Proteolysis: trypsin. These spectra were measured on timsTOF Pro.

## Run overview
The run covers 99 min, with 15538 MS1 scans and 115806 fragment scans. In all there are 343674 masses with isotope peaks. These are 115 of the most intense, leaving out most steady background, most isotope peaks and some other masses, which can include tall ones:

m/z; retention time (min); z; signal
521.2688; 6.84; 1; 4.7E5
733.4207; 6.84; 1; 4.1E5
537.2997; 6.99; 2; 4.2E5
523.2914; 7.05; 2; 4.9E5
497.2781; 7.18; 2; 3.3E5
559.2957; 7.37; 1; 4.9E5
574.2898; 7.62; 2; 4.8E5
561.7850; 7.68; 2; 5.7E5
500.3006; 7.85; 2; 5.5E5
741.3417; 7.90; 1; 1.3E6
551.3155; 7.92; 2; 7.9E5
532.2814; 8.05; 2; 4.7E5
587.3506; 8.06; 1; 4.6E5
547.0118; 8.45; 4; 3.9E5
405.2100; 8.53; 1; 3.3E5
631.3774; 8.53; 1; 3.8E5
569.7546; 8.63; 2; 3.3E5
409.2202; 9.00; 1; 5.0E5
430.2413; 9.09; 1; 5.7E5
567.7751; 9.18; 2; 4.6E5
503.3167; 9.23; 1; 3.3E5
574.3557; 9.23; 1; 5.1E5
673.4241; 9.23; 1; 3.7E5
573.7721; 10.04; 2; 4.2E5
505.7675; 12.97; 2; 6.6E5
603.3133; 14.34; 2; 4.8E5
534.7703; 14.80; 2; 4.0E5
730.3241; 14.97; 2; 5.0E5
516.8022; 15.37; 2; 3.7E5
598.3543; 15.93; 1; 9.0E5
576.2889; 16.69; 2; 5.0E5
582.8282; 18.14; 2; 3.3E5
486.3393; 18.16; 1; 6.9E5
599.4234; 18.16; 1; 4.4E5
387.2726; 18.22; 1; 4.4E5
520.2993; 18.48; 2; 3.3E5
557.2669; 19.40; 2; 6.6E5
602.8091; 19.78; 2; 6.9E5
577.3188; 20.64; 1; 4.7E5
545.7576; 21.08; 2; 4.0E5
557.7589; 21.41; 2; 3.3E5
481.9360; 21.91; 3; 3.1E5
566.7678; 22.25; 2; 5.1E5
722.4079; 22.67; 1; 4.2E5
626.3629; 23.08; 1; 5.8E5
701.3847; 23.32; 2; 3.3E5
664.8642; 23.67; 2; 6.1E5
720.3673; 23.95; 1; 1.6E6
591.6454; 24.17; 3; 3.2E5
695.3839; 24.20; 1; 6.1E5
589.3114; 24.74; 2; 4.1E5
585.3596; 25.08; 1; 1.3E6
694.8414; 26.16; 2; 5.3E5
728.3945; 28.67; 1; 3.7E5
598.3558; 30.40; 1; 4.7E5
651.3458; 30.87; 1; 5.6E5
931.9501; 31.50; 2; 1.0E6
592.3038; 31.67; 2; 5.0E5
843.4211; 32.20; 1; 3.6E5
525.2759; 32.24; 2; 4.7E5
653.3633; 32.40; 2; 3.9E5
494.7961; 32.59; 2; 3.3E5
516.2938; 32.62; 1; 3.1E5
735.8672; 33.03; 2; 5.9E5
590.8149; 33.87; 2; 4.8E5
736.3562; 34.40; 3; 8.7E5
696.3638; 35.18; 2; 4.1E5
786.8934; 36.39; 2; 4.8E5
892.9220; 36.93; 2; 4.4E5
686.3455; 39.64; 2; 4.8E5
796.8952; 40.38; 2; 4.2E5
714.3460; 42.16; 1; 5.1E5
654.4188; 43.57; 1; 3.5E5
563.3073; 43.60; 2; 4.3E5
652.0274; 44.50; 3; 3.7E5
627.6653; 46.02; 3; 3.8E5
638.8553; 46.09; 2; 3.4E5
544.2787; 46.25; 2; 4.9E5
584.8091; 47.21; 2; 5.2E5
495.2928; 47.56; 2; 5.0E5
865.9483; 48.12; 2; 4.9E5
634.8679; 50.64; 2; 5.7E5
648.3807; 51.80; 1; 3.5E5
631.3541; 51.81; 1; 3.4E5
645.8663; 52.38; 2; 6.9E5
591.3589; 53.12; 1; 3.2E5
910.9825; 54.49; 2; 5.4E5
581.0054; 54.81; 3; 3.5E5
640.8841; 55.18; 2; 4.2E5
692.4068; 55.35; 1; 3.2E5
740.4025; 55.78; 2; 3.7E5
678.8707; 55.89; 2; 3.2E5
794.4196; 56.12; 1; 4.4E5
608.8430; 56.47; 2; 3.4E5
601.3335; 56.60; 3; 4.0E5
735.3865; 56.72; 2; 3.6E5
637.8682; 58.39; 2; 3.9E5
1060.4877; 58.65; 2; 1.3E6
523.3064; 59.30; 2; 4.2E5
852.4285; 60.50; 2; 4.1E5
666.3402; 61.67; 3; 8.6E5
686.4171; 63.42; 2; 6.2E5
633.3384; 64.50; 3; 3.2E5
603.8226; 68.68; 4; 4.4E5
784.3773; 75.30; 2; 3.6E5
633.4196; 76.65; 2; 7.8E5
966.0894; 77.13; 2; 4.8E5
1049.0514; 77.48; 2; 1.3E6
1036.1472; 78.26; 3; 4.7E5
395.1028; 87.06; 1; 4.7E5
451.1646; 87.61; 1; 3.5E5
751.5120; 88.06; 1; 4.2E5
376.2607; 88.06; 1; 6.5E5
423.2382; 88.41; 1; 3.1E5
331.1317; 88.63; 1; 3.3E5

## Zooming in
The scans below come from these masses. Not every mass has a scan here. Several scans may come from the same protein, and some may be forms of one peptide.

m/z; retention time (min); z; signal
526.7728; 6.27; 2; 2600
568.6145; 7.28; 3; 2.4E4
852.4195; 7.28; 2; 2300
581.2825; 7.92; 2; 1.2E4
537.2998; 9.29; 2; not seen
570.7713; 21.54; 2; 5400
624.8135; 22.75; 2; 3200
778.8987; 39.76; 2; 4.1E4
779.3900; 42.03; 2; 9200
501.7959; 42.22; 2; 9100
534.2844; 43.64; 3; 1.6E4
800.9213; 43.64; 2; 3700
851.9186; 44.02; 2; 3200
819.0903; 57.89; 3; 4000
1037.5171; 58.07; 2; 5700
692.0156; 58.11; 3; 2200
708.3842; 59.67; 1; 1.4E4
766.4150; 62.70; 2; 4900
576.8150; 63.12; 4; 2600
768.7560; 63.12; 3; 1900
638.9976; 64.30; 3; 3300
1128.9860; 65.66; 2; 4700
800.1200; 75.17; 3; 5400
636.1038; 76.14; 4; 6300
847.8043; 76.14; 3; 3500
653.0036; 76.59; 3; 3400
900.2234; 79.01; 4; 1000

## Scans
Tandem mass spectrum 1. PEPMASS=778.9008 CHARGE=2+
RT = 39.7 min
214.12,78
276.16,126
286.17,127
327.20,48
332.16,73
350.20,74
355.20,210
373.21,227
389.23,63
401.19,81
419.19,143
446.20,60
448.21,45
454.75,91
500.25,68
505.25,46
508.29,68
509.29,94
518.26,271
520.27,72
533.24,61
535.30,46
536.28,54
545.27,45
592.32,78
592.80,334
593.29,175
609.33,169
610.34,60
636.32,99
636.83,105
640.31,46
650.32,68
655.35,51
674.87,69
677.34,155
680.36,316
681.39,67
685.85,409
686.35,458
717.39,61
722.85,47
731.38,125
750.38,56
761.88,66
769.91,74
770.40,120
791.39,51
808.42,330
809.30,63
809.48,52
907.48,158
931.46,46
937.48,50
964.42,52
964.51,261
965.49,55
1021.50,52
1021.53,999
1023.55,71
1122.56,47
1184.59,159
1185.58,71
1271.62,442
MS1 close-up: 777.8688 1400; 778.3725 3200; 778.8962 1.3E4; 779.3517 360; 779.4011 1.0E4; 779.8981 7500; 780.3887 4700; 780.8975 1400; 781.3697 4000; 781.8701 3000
Peak identities: 276.16 (y2), 389.23 (y3), 609.33 (y5), 680.36 (y6), 808.42 (y7), 907.48 (y8), 964.51 (y9), 1021.53 (y10), 1184.59 (y11), 592.80 (y11 2+), 1271.62 (y12), 636.32 (y12 2+), 685.85 (y13 2+), 286.17 (b3), 373.21 (b4), 536.28 (b5), 593.29 (b6), 650.32 (b7), 791.39 (y7-NH3), 677.34 (y13-NH3 2+), 355.20 (b4-H2O), 518.26 (b5-H2O), 731.38 (b8-H2O), 931.46 (b10-NH3), 770.40 (prec-NH3 2+), 686.35 (y13 2+ isotope)
Top candidate: SVVSYGGVQAGYLEK - secure

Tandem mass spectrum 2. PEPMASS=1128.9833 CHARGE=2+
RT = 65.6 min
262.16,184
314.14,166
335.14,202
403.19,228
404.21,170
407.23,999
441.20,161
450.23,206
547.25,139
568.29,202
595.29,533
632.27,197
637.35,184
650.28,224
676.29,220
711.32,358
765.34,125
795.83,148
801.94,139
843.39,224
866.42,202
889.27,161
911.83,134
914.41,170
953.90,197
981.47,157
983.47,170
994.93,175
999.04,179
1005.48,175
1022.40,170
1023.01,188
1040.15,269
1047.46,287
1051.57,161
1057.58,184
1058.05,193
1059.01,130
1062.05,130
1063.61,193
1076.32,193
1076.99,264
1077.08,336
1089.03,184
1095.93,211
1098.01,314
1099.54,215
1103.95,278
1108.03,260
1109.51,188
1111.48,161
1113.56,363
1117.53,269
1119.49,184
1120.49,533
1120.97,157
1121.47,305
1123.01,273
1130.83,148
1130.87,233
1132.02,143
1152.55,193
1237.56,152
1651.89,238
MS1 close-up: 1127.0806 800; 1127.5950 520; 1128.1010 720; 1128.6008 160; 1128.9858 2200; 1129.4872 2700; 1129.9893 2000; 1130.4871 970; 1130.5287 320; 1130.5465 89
Peak identities: 407.23 (y3), 765.34 (y6), 1237.56 (y10), 1047.46 (y17 2+), 335.14 (b3), 595.29 (b5), 1120.49 (prec-NH3 2+)
Top candidate: YGNLFDM[Oxidation]YEEITDENPYK - probable

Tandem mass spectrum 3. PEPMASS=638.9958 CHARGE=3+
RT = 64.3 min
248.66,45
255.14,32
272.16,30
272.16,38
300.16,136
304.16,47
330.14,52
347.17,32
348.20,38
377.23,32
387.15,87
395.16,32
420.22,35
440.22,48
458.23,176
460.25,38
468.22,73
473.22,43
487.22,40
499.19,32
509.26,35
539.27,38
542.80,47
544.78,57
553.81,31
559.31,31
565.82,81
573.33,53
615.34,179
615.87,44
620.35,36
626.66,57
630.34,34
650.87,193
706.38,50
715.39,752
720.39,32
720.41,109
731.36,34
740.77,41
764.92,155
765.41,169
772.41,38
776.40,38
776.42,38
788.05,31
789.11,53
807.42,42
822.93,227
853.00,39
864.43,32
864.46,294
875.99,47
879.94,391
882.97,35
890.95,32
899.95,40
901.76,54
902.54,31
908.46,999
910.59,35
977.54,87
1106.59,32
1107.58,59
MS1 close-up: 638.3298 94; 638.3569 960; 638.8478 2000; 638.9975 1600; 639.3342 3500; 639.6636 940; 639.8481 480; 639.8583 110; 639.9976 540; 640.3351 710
Peak identities: 304.16 (y2), 565.82 (y9 2+), 615.34 (y10 2+), 650.87 (y11 2+), 715.39 (y12 2+), 764.92 (y13 2+), 879.94 (y15 2+), 908.46 (y16 2+), 387.15 (b4), 706.38 (y12-H2O 2+), 899.95 (y16-NH3 2+), 300.16 (int VEA), 765.41 (y13 2+ isotope)
Top candidate: VGDDVEAVILTLDRDER - favoured

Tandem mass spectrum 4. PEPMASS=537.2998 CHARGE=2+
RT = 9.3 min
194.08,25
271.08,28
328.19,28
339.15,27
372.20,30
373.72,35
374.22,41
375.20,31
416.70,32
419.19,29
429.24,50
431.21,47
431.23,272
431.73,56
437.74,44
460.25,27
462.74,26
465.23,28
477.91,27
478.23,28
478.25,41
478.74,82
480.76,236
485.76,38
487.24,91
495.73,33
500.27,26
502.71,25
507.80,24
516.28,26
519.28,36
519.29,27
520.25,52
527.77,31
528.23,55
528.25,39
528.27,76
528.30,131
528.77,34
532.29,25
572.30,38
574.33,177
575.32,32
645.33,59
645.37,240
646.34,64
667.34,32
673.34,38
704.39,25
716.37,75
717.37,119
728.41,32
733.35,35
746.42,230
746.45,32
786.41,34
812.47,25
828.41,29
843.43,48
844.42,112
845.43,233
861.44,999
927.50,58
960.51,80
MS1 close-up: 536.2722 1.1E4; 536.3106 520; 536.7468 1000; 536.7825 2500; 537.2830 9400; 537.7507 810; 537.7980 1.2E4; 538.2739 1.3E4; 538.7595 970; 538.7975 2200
Peak identities: 574.33 (y5), 645.37 (y6), 746.42 (y7), 861.44 (y8), 431.23 (y8 2+), 960.51 (y9), 480.76 (y9 2+), 328.19 (b3), 429.24 (b4), 500.27 (b5), 812.47 (b8), 927.50 (b9), 728.41 (y7-H2O), 843.43 (y8-H2O), 844.42 (y8-NH3), 528.30 (prec-H2O 2+)
Top candidate: LVDTAGRVDK - secure

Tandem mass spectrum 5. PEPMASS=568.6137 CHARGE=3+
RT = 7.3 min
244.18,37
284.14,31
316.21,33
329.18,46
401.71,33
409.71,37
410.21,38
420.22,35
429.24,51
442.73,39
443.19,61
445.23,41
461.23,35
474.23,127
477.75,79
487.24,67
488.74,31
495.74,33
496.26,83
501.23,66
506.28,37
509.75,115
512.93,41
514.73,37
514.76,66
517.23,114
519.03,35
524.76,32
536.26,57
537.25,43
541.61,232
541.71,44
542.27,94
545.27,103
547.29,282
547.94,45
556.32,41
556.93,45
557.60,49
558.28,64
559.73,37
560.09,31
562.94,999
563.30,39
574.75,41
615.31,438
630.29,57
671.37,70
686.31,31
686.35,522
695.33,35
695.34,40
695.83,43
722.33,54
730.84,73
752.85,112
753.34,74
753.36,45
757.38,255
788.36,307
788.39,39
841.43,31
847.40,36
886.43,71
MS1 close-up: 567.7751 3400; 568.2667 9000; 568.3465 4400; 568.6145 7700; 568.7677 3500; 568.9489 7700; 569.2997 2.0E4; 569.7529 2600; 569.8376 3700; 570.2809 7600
Peak identities: 429.24 (y4), 558.28 (y5), 615.31 (y6), 686.35 (y7), 757.38 (y8), 886.43 (y9), 517.23 (y10 2+), 574.75 (y11 2+), 752.85 (y14 2+), 788.36 (y15 2+), 329.18 (b3), 671.37 (b6), 409.71 (b7 2+), 474.23 (b8 2+), 509.75 (b9 2+), 545.27 (b10 2+), 695.33 (b13 2+), 730.84 (b14 2+), 501.23 (b9-NH3 2+), 536.26 (b10-H2O 2+), 686.31 (b13-H2O 2+), 722.33 (b14-NH3 2+), 562.94 (prec-NH3 3+), 695.83 (b13 2+ isotope)
Top candidate: KAEKVDM[Oxidation]EAAGENAPK - secure

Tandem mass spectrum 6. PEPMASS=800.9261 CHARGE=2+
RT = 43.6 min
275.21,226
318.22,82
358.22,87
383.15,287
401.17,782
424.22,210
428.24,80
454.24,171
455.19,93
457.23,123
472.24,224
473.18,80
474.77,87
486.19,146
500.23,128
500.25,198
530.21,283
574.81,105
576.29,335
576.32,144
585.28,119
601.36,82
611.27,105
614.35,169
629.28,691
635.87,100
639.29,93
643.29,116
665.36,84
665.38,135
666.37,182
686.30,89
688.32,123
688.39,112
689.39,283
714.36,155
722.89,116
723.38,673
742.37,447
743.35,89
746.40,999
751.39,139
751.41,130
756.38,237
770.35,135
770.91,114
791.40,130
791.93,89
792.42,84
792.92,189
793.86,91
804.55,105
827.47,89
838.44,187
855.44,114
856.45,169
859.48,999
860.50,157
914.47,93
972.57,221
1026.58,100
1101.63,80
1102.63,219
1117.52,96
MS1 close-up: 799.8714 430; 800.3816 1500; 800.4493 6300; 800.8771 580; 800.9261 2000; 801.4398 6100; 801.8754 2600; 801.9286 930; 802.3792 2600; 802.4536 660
Peak identities: 275.21 (y2), 576.29 (y5), 689.39 (y6), 746.40 (y7), 859.48 (y8), 972.57 (y9), 1101.63 (y10), 665.36 (y12 2+), 722.89 (y13 2+), 751.39 (y14 2+), 401.17 (b4), 500.23 (b5), 629.28 (b6), 742.37 (b7), 855.44 (b8), 714.36 (y13-NH3 2+), 383.15 (b4-H2O), 611.27 (b6-H2O), 791.93 (prec-H2O 2+), 792.42 (prec-NH3 2+), 473.18 (int DEVE)
Top candidate: VGDEVEILGLGEDKK - secure

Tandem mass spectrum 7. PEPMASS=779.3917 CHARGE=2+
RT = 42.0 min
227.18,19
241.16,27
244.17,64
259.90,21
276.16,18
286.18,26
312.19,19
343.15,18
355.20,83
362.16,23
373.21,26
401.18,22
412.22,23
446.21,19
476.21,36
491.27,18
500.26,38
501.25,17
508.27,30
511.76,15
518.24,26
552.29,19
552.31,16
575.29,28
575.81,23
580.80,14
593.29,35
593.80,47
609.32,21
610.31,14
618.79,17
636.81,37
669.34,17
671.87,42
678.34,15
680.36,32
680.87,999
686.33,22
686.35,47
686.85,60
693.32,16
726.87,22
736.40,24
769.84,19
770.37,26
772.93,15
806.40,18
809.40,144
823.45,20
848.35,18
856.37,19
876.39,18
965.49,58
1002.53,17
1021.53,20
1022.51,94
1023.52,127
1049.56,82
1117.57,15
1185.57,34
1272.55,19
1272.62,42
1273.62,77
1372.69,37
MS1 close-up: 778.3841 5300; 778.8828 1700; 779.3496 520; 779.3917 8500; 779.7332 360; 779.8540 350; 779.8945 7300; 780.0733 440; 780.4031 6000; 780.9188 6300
Against scan 1, this peptide measures about 0.98 Da heavier. The peaks in common include scan 1's b3, b4, b6, y2, y5 and y6. Shifted by that mass: that scan's y7 to 809.40, y9 to 965.49, y10 to 1022.51, y11 to 1185.57, y12 to 1272.62.
Peak identities: 276.16 (y2), 552.31 (y4), 609.32 (y5), 680.36 (y6), 809.40 (y7), 965.49 (y9), 1022.51 (y10), 511.76 (y10 2+), 1185.57 (y11), 1272.62 (y12), 636.81 (y12 2+), 686.35 (y13 2+), 286.18 (b3), 373.21 (b4), 593.29 (b6), 726.87 (y14-H2O 2+), 355.20 (b4-H2O), 575.29 (b6-H2O)
Top candidate: SVVSYGGVQ[Deamidated]AGYLEK - secure

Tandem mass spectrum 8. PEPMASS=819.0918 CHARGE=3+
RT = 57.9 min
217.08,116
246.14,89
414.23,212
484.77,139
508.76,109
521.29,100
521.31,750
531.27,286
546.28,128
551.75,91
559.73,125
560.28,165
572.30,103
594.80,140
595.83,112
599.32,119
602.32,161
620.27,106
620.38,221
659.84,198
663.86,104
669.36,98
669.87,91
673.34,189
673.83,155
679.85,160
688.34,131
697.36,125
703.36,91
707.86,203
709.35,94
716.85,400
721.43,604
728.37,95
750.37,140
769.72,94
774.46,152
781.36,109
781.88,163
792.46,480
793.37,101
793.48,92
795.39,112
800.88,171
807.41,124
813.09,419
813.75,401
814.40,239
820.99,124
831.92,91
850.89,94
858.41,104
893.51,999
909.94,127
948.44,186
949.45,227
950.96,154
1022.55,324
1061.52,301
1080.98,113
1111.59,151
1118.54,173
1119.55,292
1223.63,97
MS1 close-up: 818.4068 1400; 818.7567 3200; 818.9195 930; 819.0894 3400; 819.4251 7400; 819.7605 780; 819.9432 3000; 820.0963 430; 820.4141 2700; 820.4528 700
Peak identities: 521.31 (y4), 620.38 (y5), 721.43 (y6), 792.46 (y7), 893.51 (y8), 1022.55 (y9), 1223.63 (y11), 697.36 (y13 2+), 414.23 (b4), 949.45 (b8), 1119.55 (b10), 560.28 (b10 2+), 781.88 (b14 2+), 774.46 (y7-H2O), 546.28 (y10-H2O 2+), 909.94 (b17-NH3 2+), 813.09 (prec-H2O 3+)
Top candidate: AKVDN[Deamidated]YKELGLNSETATVFNLK - favoured

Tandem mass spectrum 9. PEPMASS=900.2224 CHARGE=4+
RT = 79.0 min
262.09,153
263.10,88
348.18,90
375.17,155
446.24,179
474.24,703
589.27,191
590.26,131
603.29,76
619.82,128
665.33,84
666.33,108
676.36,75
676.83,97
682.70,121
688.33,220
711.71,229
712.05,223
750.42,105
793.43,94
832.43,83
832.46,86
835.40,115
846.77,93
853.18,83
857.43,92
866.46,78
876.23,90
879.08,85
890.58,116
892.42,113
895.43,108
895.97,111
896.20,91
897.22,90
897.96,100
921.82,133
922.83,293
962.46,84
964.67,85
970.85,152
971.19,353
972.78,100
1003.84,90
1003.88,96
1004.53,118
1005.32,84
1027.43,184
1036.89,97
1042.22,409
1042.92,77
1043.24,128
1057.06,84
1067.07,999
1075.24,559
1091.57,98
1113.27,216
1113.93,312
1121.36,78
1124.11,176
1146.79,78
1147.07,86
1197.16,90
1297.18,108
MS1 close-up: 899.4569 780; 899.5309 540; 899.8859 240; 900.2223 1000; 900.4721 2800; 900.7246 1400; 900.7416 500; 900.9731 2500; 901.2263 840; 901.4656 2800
Peak identities: 1067.07 (y19 2+), 711.71 (y19 3+), 1197.16 (y21 2+), 1297.18 (y23 2+), 921.82 (y25 3+), 970.85 (y26 3+), 1003.88 (y27 3+), 1042.22 (y28 3+), 1075.24 (y29 3+), 262.09 (b3), 375.17 (b4), 474.24 (b5), 589.27 (b6), 688.33 (b7), 835.40 (b8), 892.42 (b9), 446.24 (a5), 895.97 (prec-NH3 4+), 971.19 (y26 3+ isotope)
Top candidate: GGM[Oxidation]IVDVFGIEAFLPGSQIDVKPIRDYDVFVGK - probable

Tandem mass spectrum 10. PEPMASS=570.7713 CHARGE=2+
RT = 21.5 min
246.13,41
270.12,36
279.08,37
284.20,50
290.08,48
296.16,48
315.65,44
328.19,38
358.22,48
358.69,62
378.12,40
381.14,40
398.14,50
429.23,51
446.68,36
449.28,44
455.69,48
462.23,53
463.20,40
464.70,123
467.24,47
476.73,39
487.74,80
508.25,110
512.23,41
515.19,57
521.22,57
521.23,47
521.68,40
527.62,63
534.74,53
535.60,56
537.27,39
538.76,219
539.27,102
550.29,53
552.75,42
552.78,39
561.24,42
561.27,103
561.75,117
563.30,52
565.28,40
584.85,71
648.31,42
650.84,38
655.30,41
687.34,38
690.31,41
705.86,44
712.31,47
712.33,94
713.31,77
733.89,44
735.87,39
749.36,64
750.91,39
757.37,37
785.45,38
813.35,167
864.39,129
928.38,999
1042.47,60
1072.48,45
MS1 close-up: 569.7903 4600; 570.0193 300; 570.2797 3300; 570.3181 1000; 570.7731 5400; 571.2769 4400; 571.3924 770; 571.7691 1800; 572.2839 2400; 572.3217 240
Peak identities: 508.25 (y4), 655.30 (y5), 712.31 (y6), 813.35 (y7), 928.38 (y8), 464.70 (y8 2+), 521.23 (y9 2+), 328.19 (b3), 429.23 (b4), 690.31 (b7), 648.31 (y6-CH4SO), 749.36 (y7-CH4SO), 864.39 (y8-CH4SO), 455.69 (y8-H2O 2+), 512.23 (y9-H2O 2+)
Top candidate: VIDTGM[Oxidation]GFER - secure

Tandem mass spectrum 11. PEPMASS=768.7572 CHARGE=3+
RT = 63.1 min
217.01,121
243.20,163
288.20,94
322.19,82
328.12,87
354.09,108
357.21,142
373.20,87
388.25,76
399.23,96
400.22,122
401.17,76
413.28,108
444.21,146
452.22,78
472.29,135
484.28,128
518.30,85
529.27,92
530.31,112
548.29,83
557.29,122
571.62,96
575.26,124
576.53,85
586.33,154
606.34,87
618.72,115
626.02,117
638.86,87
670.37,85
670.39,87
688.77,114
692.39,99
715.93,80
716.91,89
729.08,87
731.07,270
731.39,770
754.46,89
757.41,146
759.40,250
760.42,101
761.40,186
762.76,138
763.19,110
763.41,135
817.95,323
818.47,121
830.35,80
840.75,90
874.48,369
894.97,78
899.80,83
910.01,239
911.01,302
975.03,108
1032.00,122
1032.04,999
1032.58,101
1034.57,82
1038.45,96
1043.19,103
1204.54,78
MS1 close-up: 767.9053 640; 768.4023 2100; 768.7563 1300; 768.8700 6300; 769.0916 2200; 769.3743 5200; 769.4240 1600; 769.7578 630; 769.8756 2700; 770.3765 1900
Peak identities: 518.30 (y4), 761.40 (y13 2+), 817.95 (y14 2+), 874.48 (y15 2+), 910.01 (y16 2+), 1032.04 (y18 2+), 731.07 (y19 3+), 357.21 (b3), 557.29 (b5), 670.37 (b6), 762.76 (prec-H2O 3+), 444.21 (int KDEA)
Top candidate: IKDEAIIAAVELSNRYITER - probable

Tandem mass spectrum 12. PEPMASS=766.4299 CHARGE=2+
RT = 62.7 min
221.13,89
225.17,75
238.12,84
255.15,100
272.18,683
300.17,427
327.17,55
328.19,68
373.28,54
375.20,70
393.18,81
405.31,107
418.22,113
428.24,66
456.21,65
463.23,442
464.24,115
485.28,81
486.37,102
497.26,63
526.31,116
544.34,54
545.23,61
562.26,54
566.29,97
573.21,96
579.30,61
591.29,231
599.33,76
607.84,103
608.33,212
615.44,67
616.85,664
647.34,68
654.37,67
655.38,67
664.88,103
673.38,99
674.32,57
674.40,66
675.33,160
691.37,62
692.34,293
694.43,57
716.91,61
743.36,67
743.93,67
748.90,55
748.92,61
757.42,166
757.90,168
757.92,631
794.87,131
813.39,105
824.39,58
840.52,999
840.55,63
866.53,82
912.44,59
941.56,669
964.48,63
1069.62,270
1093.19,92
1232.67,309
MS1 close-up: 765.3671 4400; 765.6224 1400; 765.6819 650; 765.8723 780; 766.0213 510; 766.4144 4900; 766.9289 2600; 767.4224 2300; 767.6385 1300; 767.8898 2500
Peak identities: 373.28 (y3), 486.37 (y4), 840.52 (y7), 941.56 (y8), 1069.62 (y9), 1232.67 (y10), 616.85 (y10 2+), 673.38 (y11 2+), 300.17 (b2), 463.23 (b3), 591.29 (b4), 692.34 (b5), 526.31 (y9-H2O 2+), 607.84 (y10-H2O 2+), 608.33 (y10-NH3 2+), 664.88 (y11-NH3 2+), 674.32 (b5-H2O), 272.18 (a2), 757.42 (prec-H2O 2+), 757.92 (prec-NH3 2+), 327.17 (int QTP), 393.18 (int YQT), 456.21 (int QTPE)
Top candidate: WLYQTPEQILIK - secure

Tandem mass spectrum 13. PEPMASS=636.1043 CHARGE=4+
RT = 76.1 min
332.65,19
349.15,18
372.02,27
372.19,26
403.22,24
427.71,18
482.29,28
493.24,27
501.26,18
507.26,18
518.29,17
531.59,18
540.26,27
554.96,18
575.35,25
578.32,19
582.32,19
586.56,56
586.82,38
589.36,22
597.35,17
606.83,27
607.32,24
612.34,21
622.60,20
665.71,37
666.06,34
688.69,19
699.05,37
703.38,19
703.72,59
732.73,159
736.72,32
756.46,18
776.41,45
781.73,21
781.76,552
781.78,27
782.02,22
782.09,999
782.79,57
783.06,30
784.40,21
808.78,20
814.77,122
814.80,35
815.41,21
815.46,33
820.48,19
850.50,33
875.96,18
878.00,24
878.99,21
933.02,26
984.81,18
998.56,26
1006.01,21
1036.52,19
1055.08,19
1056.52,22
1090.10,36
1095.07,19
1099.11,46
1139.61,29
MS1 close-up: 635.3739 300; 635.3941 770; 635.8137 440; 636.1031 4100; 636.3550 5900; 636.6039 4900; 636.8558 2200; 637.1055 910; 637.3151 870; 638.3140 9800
Peak identities: 575.35 (y5), 850.50 (y7), 597.35 (y10 2+), 665.71 (y17 3+), 1055.08 (y18 2+), 703.72 (y18 3+), 732.73 (y19 3+), 781.76 (y20 3+), 814.77 (y21 3+), 933.02 (y16-NH3 2+), 1090.10 (y19-NH3 2+), 1139.61 (b20-H2O 2+), 349.15 (int FSN), 372.19 (int QDK), 782.09 (y20 3+ isotope)
Top candidate: VVFSNLQDKFAVTELFKEISVK - probable

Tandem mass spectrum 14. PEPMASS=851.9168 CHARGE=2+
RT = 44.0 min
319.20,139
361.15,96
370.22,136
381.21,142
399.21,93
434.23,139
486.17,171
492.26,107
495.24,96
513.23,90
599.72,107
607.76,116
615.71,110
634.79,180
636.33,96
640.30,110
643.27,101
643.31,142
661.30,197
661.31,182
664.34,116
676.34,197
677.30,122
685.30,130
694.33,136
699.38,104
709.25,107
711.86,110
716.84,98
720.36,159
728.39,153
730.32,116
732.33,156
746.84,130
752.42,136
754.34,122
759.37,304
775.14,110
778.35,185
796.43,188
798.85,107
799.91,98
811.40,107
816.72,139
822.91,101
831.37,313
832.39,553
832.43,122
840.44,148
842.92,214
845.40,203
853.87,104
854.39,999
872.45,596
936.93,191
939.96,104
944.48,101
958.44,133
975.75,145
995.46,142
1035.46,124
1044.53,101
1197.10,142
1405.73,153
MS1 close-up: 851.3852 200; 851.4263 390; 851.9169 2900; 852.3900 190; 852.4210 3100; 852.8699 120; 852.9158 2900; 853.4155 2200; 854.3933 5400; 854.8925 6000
Peak identities: 319.20 (y3), 434.23 (y4), 831.37 (y8), 944.48 (y9), 513.23 (b5), 759.37 (b7), 872.45 (b8), 694.33 (y13-NH3 2+), 643.27 (b6-NH3), 842.92 (prec-H2O 2+)
Top candidate: PSNVDFVIPANDDATK - uncertain

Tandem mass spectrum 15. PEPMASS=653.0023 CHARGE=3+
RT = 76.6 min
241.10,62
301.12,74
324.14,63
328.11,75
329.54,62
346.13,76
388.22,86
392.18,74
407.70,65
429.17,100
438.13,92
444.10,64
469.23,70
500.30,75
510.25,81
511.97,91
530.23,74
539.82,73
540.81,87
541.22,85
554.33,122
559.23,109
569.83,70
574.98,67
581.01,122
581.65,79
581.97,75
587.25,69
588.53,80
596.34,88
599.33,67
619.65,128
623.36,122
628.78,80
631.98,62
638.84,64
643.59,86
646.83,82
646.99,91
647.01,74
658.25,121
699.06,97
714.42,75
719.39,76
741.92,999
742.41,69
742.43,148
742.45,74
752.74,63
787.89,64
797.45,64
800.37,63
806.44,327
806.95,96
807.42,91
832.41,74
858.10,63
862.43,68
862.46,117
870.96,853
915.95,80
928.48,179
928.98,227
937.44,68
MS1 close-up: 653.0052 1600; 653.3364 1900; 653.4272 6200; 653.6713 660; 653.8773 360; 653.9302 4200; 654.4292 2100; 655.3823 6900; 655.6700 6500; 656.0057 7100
Peak identities: 539.82 (y9 2+), 741.92 (y13 2+), 806.44 (y14 2+), 870.96 (y15 2+), 928.48 (y16 2+), 346.13 (b3), 832.41 (b15 2+), 623.36 (y11-NH3 2+), 797.45 (y14-H2O 2+), 862.46 (y15-NH3 2+), 328.11 (b3-H2O), 647.01 (prec-H2O 3+), 928.98 (y16 2+ isotope)
Top candidate: TDEEGYALLKEFGLPFK - favoured

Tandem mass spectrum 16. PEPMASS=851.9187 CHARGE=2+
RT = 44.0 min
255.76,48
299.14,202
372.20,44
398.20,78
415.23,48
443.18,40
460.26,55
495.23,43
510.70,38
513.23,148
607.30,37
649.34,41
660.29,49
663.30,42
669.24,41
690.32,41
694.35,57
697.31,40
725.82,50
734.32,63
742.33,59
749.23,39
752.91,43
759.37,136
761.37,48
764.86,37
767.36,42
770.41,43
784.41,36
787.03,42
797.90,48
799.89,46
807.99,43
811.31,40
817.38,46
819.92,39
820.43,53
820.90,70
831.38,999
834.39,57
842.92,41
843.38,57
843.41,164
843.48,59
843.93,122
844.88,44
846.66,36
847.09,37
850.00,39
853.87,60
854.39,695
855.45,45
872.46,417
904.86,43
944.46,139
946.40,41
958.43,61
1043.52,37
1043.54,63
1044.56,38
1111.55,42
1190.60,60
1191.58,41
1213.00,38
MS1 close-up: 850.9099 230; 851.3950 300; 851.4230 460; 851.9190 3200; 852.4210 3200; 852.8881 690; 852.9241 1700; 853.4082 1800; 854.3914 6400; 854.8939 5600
Peak identities: 663.30 (y6), 734.32 (y7), 831.38 (y8), 944.46 (y9), 1043.54 (y10), 1190.60 (y11), 299.14 (b3), 398.20 (b4), 513.23 (b5), 660.29 (b6), 759.37 (b7), 872.46 (b8), 694.35 (y13-NH3 2+), 495.23 (b5-H2O), 742.33 (b7-NH3), 842.92 (prec-H2O 2+), 843.41 (prec-NH3 2+)
Top candidate: PSNVDFVIPANDDATK - secure

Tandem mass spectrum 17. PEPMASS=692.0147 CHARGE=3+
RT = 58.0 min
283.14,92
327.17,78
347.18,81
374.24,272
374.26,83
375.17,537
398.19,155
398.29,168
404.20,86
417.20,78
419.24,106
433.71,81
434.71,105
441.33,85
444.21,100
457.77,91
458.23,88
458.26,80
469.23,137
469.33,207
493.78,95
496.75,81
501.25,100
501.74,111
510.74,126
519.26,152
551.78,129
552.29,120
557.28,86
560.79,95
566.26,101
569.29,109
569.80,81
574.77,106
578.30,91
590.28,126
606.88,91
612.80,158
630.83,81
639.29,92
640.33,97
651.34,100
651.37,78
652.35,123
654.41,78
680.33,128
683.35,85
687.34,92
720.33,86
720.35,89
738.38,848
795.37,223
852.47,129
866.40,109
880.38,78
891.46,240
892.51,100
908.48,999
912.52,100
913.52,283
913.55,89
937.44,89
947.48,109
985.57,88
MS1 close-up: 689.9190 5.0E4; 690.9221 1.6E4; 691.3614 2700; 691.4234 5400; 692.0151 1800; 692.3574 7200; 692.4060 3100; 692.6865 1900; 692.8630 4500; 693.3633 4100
Peak identities: 374.24 (y3), 651.34 (y5), 738.38 (y6), 908.48 (y8), 569.29 (y10 2+), 640.33 (y12 2+), 375.17 (b3), 639.29 (b5), 795.37 (b7), 866.40 (b8), 937.44 (b9), 891.46 (y8-NH3), 560.79 (y10-NH3 2+), 720.33 (b6-H2O), 347.18 (a3)
Top candidate: M[Oxidation]NIYTVGAATQGLSNYLNK - secure

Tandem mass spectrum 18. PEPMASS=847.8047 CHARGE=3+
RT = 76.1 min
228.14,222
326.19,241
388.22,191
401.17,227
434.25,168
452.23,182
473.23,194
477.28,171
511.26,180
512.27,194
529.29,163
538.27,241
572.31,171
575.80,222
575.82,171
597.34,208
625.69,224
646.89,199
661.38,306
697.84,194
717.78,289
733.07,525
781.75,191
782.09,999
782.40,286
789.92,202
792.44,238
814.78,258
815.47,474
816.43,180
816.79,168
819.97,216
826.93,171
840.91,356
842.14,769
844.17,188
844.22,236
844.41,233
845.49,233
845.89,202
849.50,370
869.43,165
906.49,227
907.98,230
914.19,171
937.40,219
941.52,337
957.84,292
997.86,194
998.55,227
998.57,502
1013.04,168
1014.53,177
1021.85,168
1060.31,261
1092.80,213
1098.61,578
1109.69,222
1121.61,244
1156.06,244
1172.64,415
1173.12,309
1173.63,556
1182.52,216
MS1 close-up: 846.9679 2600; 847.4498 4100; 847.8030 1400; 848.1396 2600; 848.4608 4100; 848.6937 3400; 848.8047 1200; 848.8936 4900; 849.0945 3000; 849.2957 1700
Peak identities: 597.34 (y10 2+), 941.52 (y16 2+), 1098.61 (y19 2+), 789.92 (b14 2+), 1014.53 (b9-NH3), 842.14 (prec-NH3 3+)
Top candidate: VVFSNLQDKFAVTELFKEISVK - uncertain

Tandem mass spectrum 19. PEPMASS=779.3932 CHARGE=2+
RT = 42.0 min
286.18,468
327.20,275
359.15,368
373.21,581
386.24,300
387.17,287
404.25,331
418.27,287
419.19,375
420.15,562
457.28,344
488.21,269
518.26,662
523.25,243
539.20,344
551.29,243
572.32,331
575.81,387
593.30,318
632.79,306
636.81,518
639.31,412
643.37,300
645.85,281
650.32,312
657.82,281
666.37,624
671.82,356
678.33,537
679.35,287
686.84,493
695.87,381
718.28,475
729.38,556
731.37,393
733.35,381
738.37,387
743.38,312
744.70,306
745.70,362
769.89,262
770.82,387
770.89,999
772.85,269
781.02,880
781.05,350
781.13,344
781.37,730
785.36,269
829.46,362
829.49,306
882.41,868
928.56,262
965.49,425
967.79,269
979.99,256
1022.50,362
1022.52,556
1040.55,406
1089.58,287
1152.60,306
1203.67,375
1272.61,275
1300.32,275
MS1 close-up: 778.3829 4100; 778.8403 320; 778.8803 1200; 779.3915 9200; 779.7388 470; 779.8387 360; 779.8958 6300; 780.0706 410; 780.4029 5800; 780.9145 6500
Peak identities: 965.49 (y9), 1022.52 (y10), 1272.61 (y12), 636.81 (y12 2+), 286.18 (b3), 373.21 (b4), 593.30 (b6), 650.32 (b7), 518.26 (b5-H2O), 731.37 (b8-H2O), 770.89 (prec-NH3 2+)
Top candidate: SVVSYGGVQ[Deamidated]AGYLEK - uncertain

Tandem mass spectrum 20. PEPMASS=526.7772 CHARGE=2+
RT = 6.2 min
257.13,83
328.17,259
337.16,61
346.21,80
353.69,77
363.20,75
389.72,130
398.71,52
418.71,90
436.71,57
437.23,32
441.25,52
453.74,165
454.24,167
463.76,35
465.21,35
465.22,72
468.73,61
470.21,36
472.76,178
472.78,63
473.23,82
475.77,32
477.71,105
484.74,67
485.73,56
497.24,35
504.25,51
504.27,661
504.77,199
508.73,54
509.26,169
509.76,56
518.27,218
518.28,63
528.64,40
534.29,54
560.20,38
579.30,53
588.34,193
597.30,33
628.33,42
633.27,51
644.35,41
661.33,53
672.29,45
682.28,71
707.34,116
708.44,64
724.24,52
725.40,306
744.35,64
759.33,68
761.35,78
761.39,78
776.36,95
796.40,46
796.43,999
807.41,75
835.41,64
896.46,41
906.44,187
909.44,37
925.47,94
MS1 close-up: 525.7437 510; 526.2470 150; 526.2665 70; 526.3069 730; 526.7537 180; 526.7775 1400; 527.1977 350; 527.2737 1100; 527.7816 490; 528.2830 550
Peak identities: 346.21 (y4), 588.34 (y6), 725.40 (y7), 363.20 (y7 2+), 796.43 (y8), 398.71 (y8 2+), 257.13 (b2), 328.17 (b3), 465.22 (b4), 707.34 (b6), 835.41 (b8), 906.44 (b9), 389.72 (y8-H2O 2+), 453.74 (y9-H2O 2+), 454.24 (y9-NH3 2+), 761.35 (b7-NH3), 437.23 (a4), 807.41 (a8), 518.27 (prec-NH3 2+)
Top candidate: [Carbamidomethyl]-AQAHIEAGAK - uncertain

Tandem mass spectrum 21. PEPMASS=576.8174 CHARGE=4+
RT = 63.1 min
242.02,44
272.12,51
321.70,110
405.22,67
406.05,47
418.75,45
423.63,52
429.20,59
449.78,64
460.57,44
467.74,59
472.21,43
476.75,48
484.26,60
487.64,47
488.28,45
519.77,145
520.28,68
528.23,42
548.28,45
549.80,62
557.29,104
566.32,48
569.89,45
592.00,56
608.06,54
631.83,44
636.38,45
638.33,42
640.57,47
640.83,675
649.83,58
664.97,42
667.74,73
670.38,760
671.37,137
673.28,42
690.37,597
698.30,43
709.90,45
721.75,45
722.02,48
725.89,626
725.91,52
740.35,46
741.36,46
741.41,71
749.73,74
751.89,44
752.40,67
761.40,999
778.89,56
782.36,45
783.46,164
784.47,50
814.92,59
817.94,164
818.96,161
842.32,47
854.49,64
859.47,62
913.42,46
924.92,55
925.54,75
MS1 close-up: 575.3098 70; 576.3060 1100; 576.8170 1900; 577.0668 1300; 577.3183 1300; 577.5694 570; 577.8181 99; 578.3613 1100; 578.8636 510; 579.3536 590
The same neutral mass as scan 11, in a different charge state and at about the same time. Shared peaks include that scan's b5, b6, y13 2+ and y14 2+.
Peak identities: 519.77 (y8 2+), 640.83 (y10 2+), 690.37 (y11 2+), 460.57 (y11 3+), 725.89 (y12 2+), 484.26 (y12 3+), 761.40 (y13 2+), 817.94 (y14 2+), 557.29 (b5), 670.38 (b6), 783.46 (b7), 854.49 (b8), 925.54 (b9), 467.74 (y7-NH3 2+), 631.83 (y10-H2O 2+), 752.40 (y13-H2O 2+), 418.75 (b8-H2O 2+), 429.20 (int DEAI)
Top candidate: IKDEAIIAAVELSNRYITER - probable

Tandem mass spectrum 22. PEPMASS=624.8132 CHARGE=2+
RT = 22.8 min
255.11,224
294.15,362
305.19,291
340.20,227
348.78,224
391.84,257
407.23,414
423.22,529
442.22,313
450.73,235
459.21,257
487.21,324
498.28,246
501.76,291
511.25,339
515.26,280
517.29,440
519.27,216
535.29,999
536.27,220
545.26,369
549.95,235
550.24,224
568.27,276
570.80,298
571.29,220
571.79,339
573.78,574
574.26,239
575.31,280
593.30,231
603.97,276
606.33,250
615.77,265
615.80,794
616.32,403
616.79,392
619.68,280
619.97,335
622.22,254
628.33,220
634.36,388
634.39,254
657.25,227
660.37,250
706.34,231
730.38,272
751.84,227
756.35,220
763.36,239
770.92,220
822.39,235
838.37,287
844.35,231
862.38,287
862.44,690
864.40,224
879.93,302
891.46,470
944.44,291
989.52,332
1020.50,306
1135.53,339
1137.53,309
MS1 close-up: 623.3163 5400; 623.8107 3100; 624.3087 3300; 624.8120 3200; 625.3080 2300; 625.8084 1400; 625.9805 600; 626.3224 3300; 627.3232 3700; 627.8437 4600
Peak identities: 294.15 (y2), 407.23 (y3), 535.29 (y4), 634.36 (y5), 891.46 (y7), 1020.50 (y8), 1135.53 (y9), 568.27 (y9 2+), 487.21 (b4), 536.27 (y9-CH4SO 2+), 459.21 (a4), 615.80 (prec-H2O 2+)
Top candidate: IDEEQVQLM[Oxidation]K - secure

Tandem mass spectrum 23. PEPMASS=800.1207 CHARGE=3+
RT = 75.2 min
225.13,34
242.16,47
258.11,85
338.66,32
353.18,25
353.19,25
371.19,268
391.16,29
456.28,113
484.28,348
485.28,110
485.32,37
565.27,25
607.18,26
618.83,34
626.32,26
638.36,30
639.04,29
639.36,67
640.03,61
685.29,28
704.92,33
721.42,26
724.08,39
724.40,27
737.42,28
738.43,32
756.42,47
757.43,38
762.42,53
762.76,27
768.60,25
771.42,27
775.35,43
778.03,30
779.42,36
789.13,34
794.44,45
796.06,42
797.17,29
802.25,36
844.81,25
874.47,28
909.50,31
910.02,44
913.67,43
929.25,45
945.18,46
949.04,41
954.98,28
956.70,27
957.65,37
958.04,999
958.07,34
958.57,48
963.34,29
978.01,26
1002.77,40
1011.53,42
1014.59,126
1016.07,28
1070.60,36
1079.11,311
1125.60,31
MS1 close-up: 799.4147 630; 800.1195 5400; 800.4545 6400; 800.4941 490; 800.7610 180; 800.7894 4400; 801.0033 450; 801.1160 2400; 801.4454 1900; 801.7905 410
Peak identities: 958.04 (y18 2+), 1014.59 (y19 2+), 1079.11 (y20 2+), 371.19 (b3), 484.28 (b4), 638.36 (b6), 737.42 (b7), 909.50 (b9), 949.04 (y18-H2O 2+), 1070.60 (y20-NH3 2+), 225.13 (b2-NH3), 353.18 (b3-H2O), 456.28 (a4), 794.44 (prec-NH3 3+), 258.11 (int QE)
Top candidate: IQEIPGVTATETLISLEQSIKK - probable

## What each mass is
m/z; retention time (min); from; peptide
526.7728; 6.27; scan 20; [Carbamidomethyl]-AQAHIEAGAK (only a guess)
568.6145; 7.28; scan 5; KAEKVDM[Oxidation]EAAGENAPK
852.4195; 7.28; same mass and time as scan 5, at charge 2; KAEKVDM[Oxidation]EAAGENAPK
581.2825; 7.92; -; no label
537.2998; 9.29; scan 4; LVDTAGRVDK
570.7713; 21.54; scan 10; VIDTGM[Oxidation]GFER
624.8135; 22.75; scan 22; IDEEQVQLM[Oxidation]K
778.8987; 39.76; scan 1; SVVSYGGVQAGYLEK
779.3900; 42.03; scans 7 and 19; SVVSYGGVQ[Deamidated]AGYLEK
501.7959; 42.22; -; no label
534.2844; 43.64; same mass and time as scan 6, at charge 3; VGDEVEILGLGEDKK
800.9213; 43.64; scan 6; VGDEVEILGLGEDKK
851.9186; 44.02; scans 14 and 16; PSNVDFVIPANDDATK
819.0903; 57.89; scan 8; AKVDN[Deamidated]YKELGLNSETATVFNLK (uncertain)
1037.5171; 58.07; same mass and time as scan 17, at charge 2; M[Oxidation]NIYTVGAATQGLSNYLNK
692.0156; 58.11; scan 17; M[Oxidation]NIYTVGAATQGLSNYLNK
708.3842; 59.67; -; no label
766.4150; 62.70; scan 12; WLYQTPEQILIK
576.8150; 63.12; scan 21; IKDEAIIAAVELSNRYITER
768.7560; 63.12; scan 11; IKDEAIIAAVELSNRYITER
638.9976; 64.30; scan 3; VGDDVEAVILTLDRDER (uncertain)
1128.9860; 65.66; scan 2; YGNLFDM[Oxidation]YEEITDENPYK
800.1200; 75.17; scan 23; IQEIPGVTATETLISLEQSIKK
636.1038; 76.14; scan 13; VVFSNLQDKFAVTELFKEISVK
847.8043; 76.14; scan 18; VVFSNLQDKFAVTELFKEISVK (uncertain)
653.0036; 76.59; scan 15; TDEEGYALLKEFGLPFK (uncertain)
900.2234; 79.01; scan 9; GGM[Oxidation]IVDVFGIEAFLPGSQIDVKPIRDYDVFVGK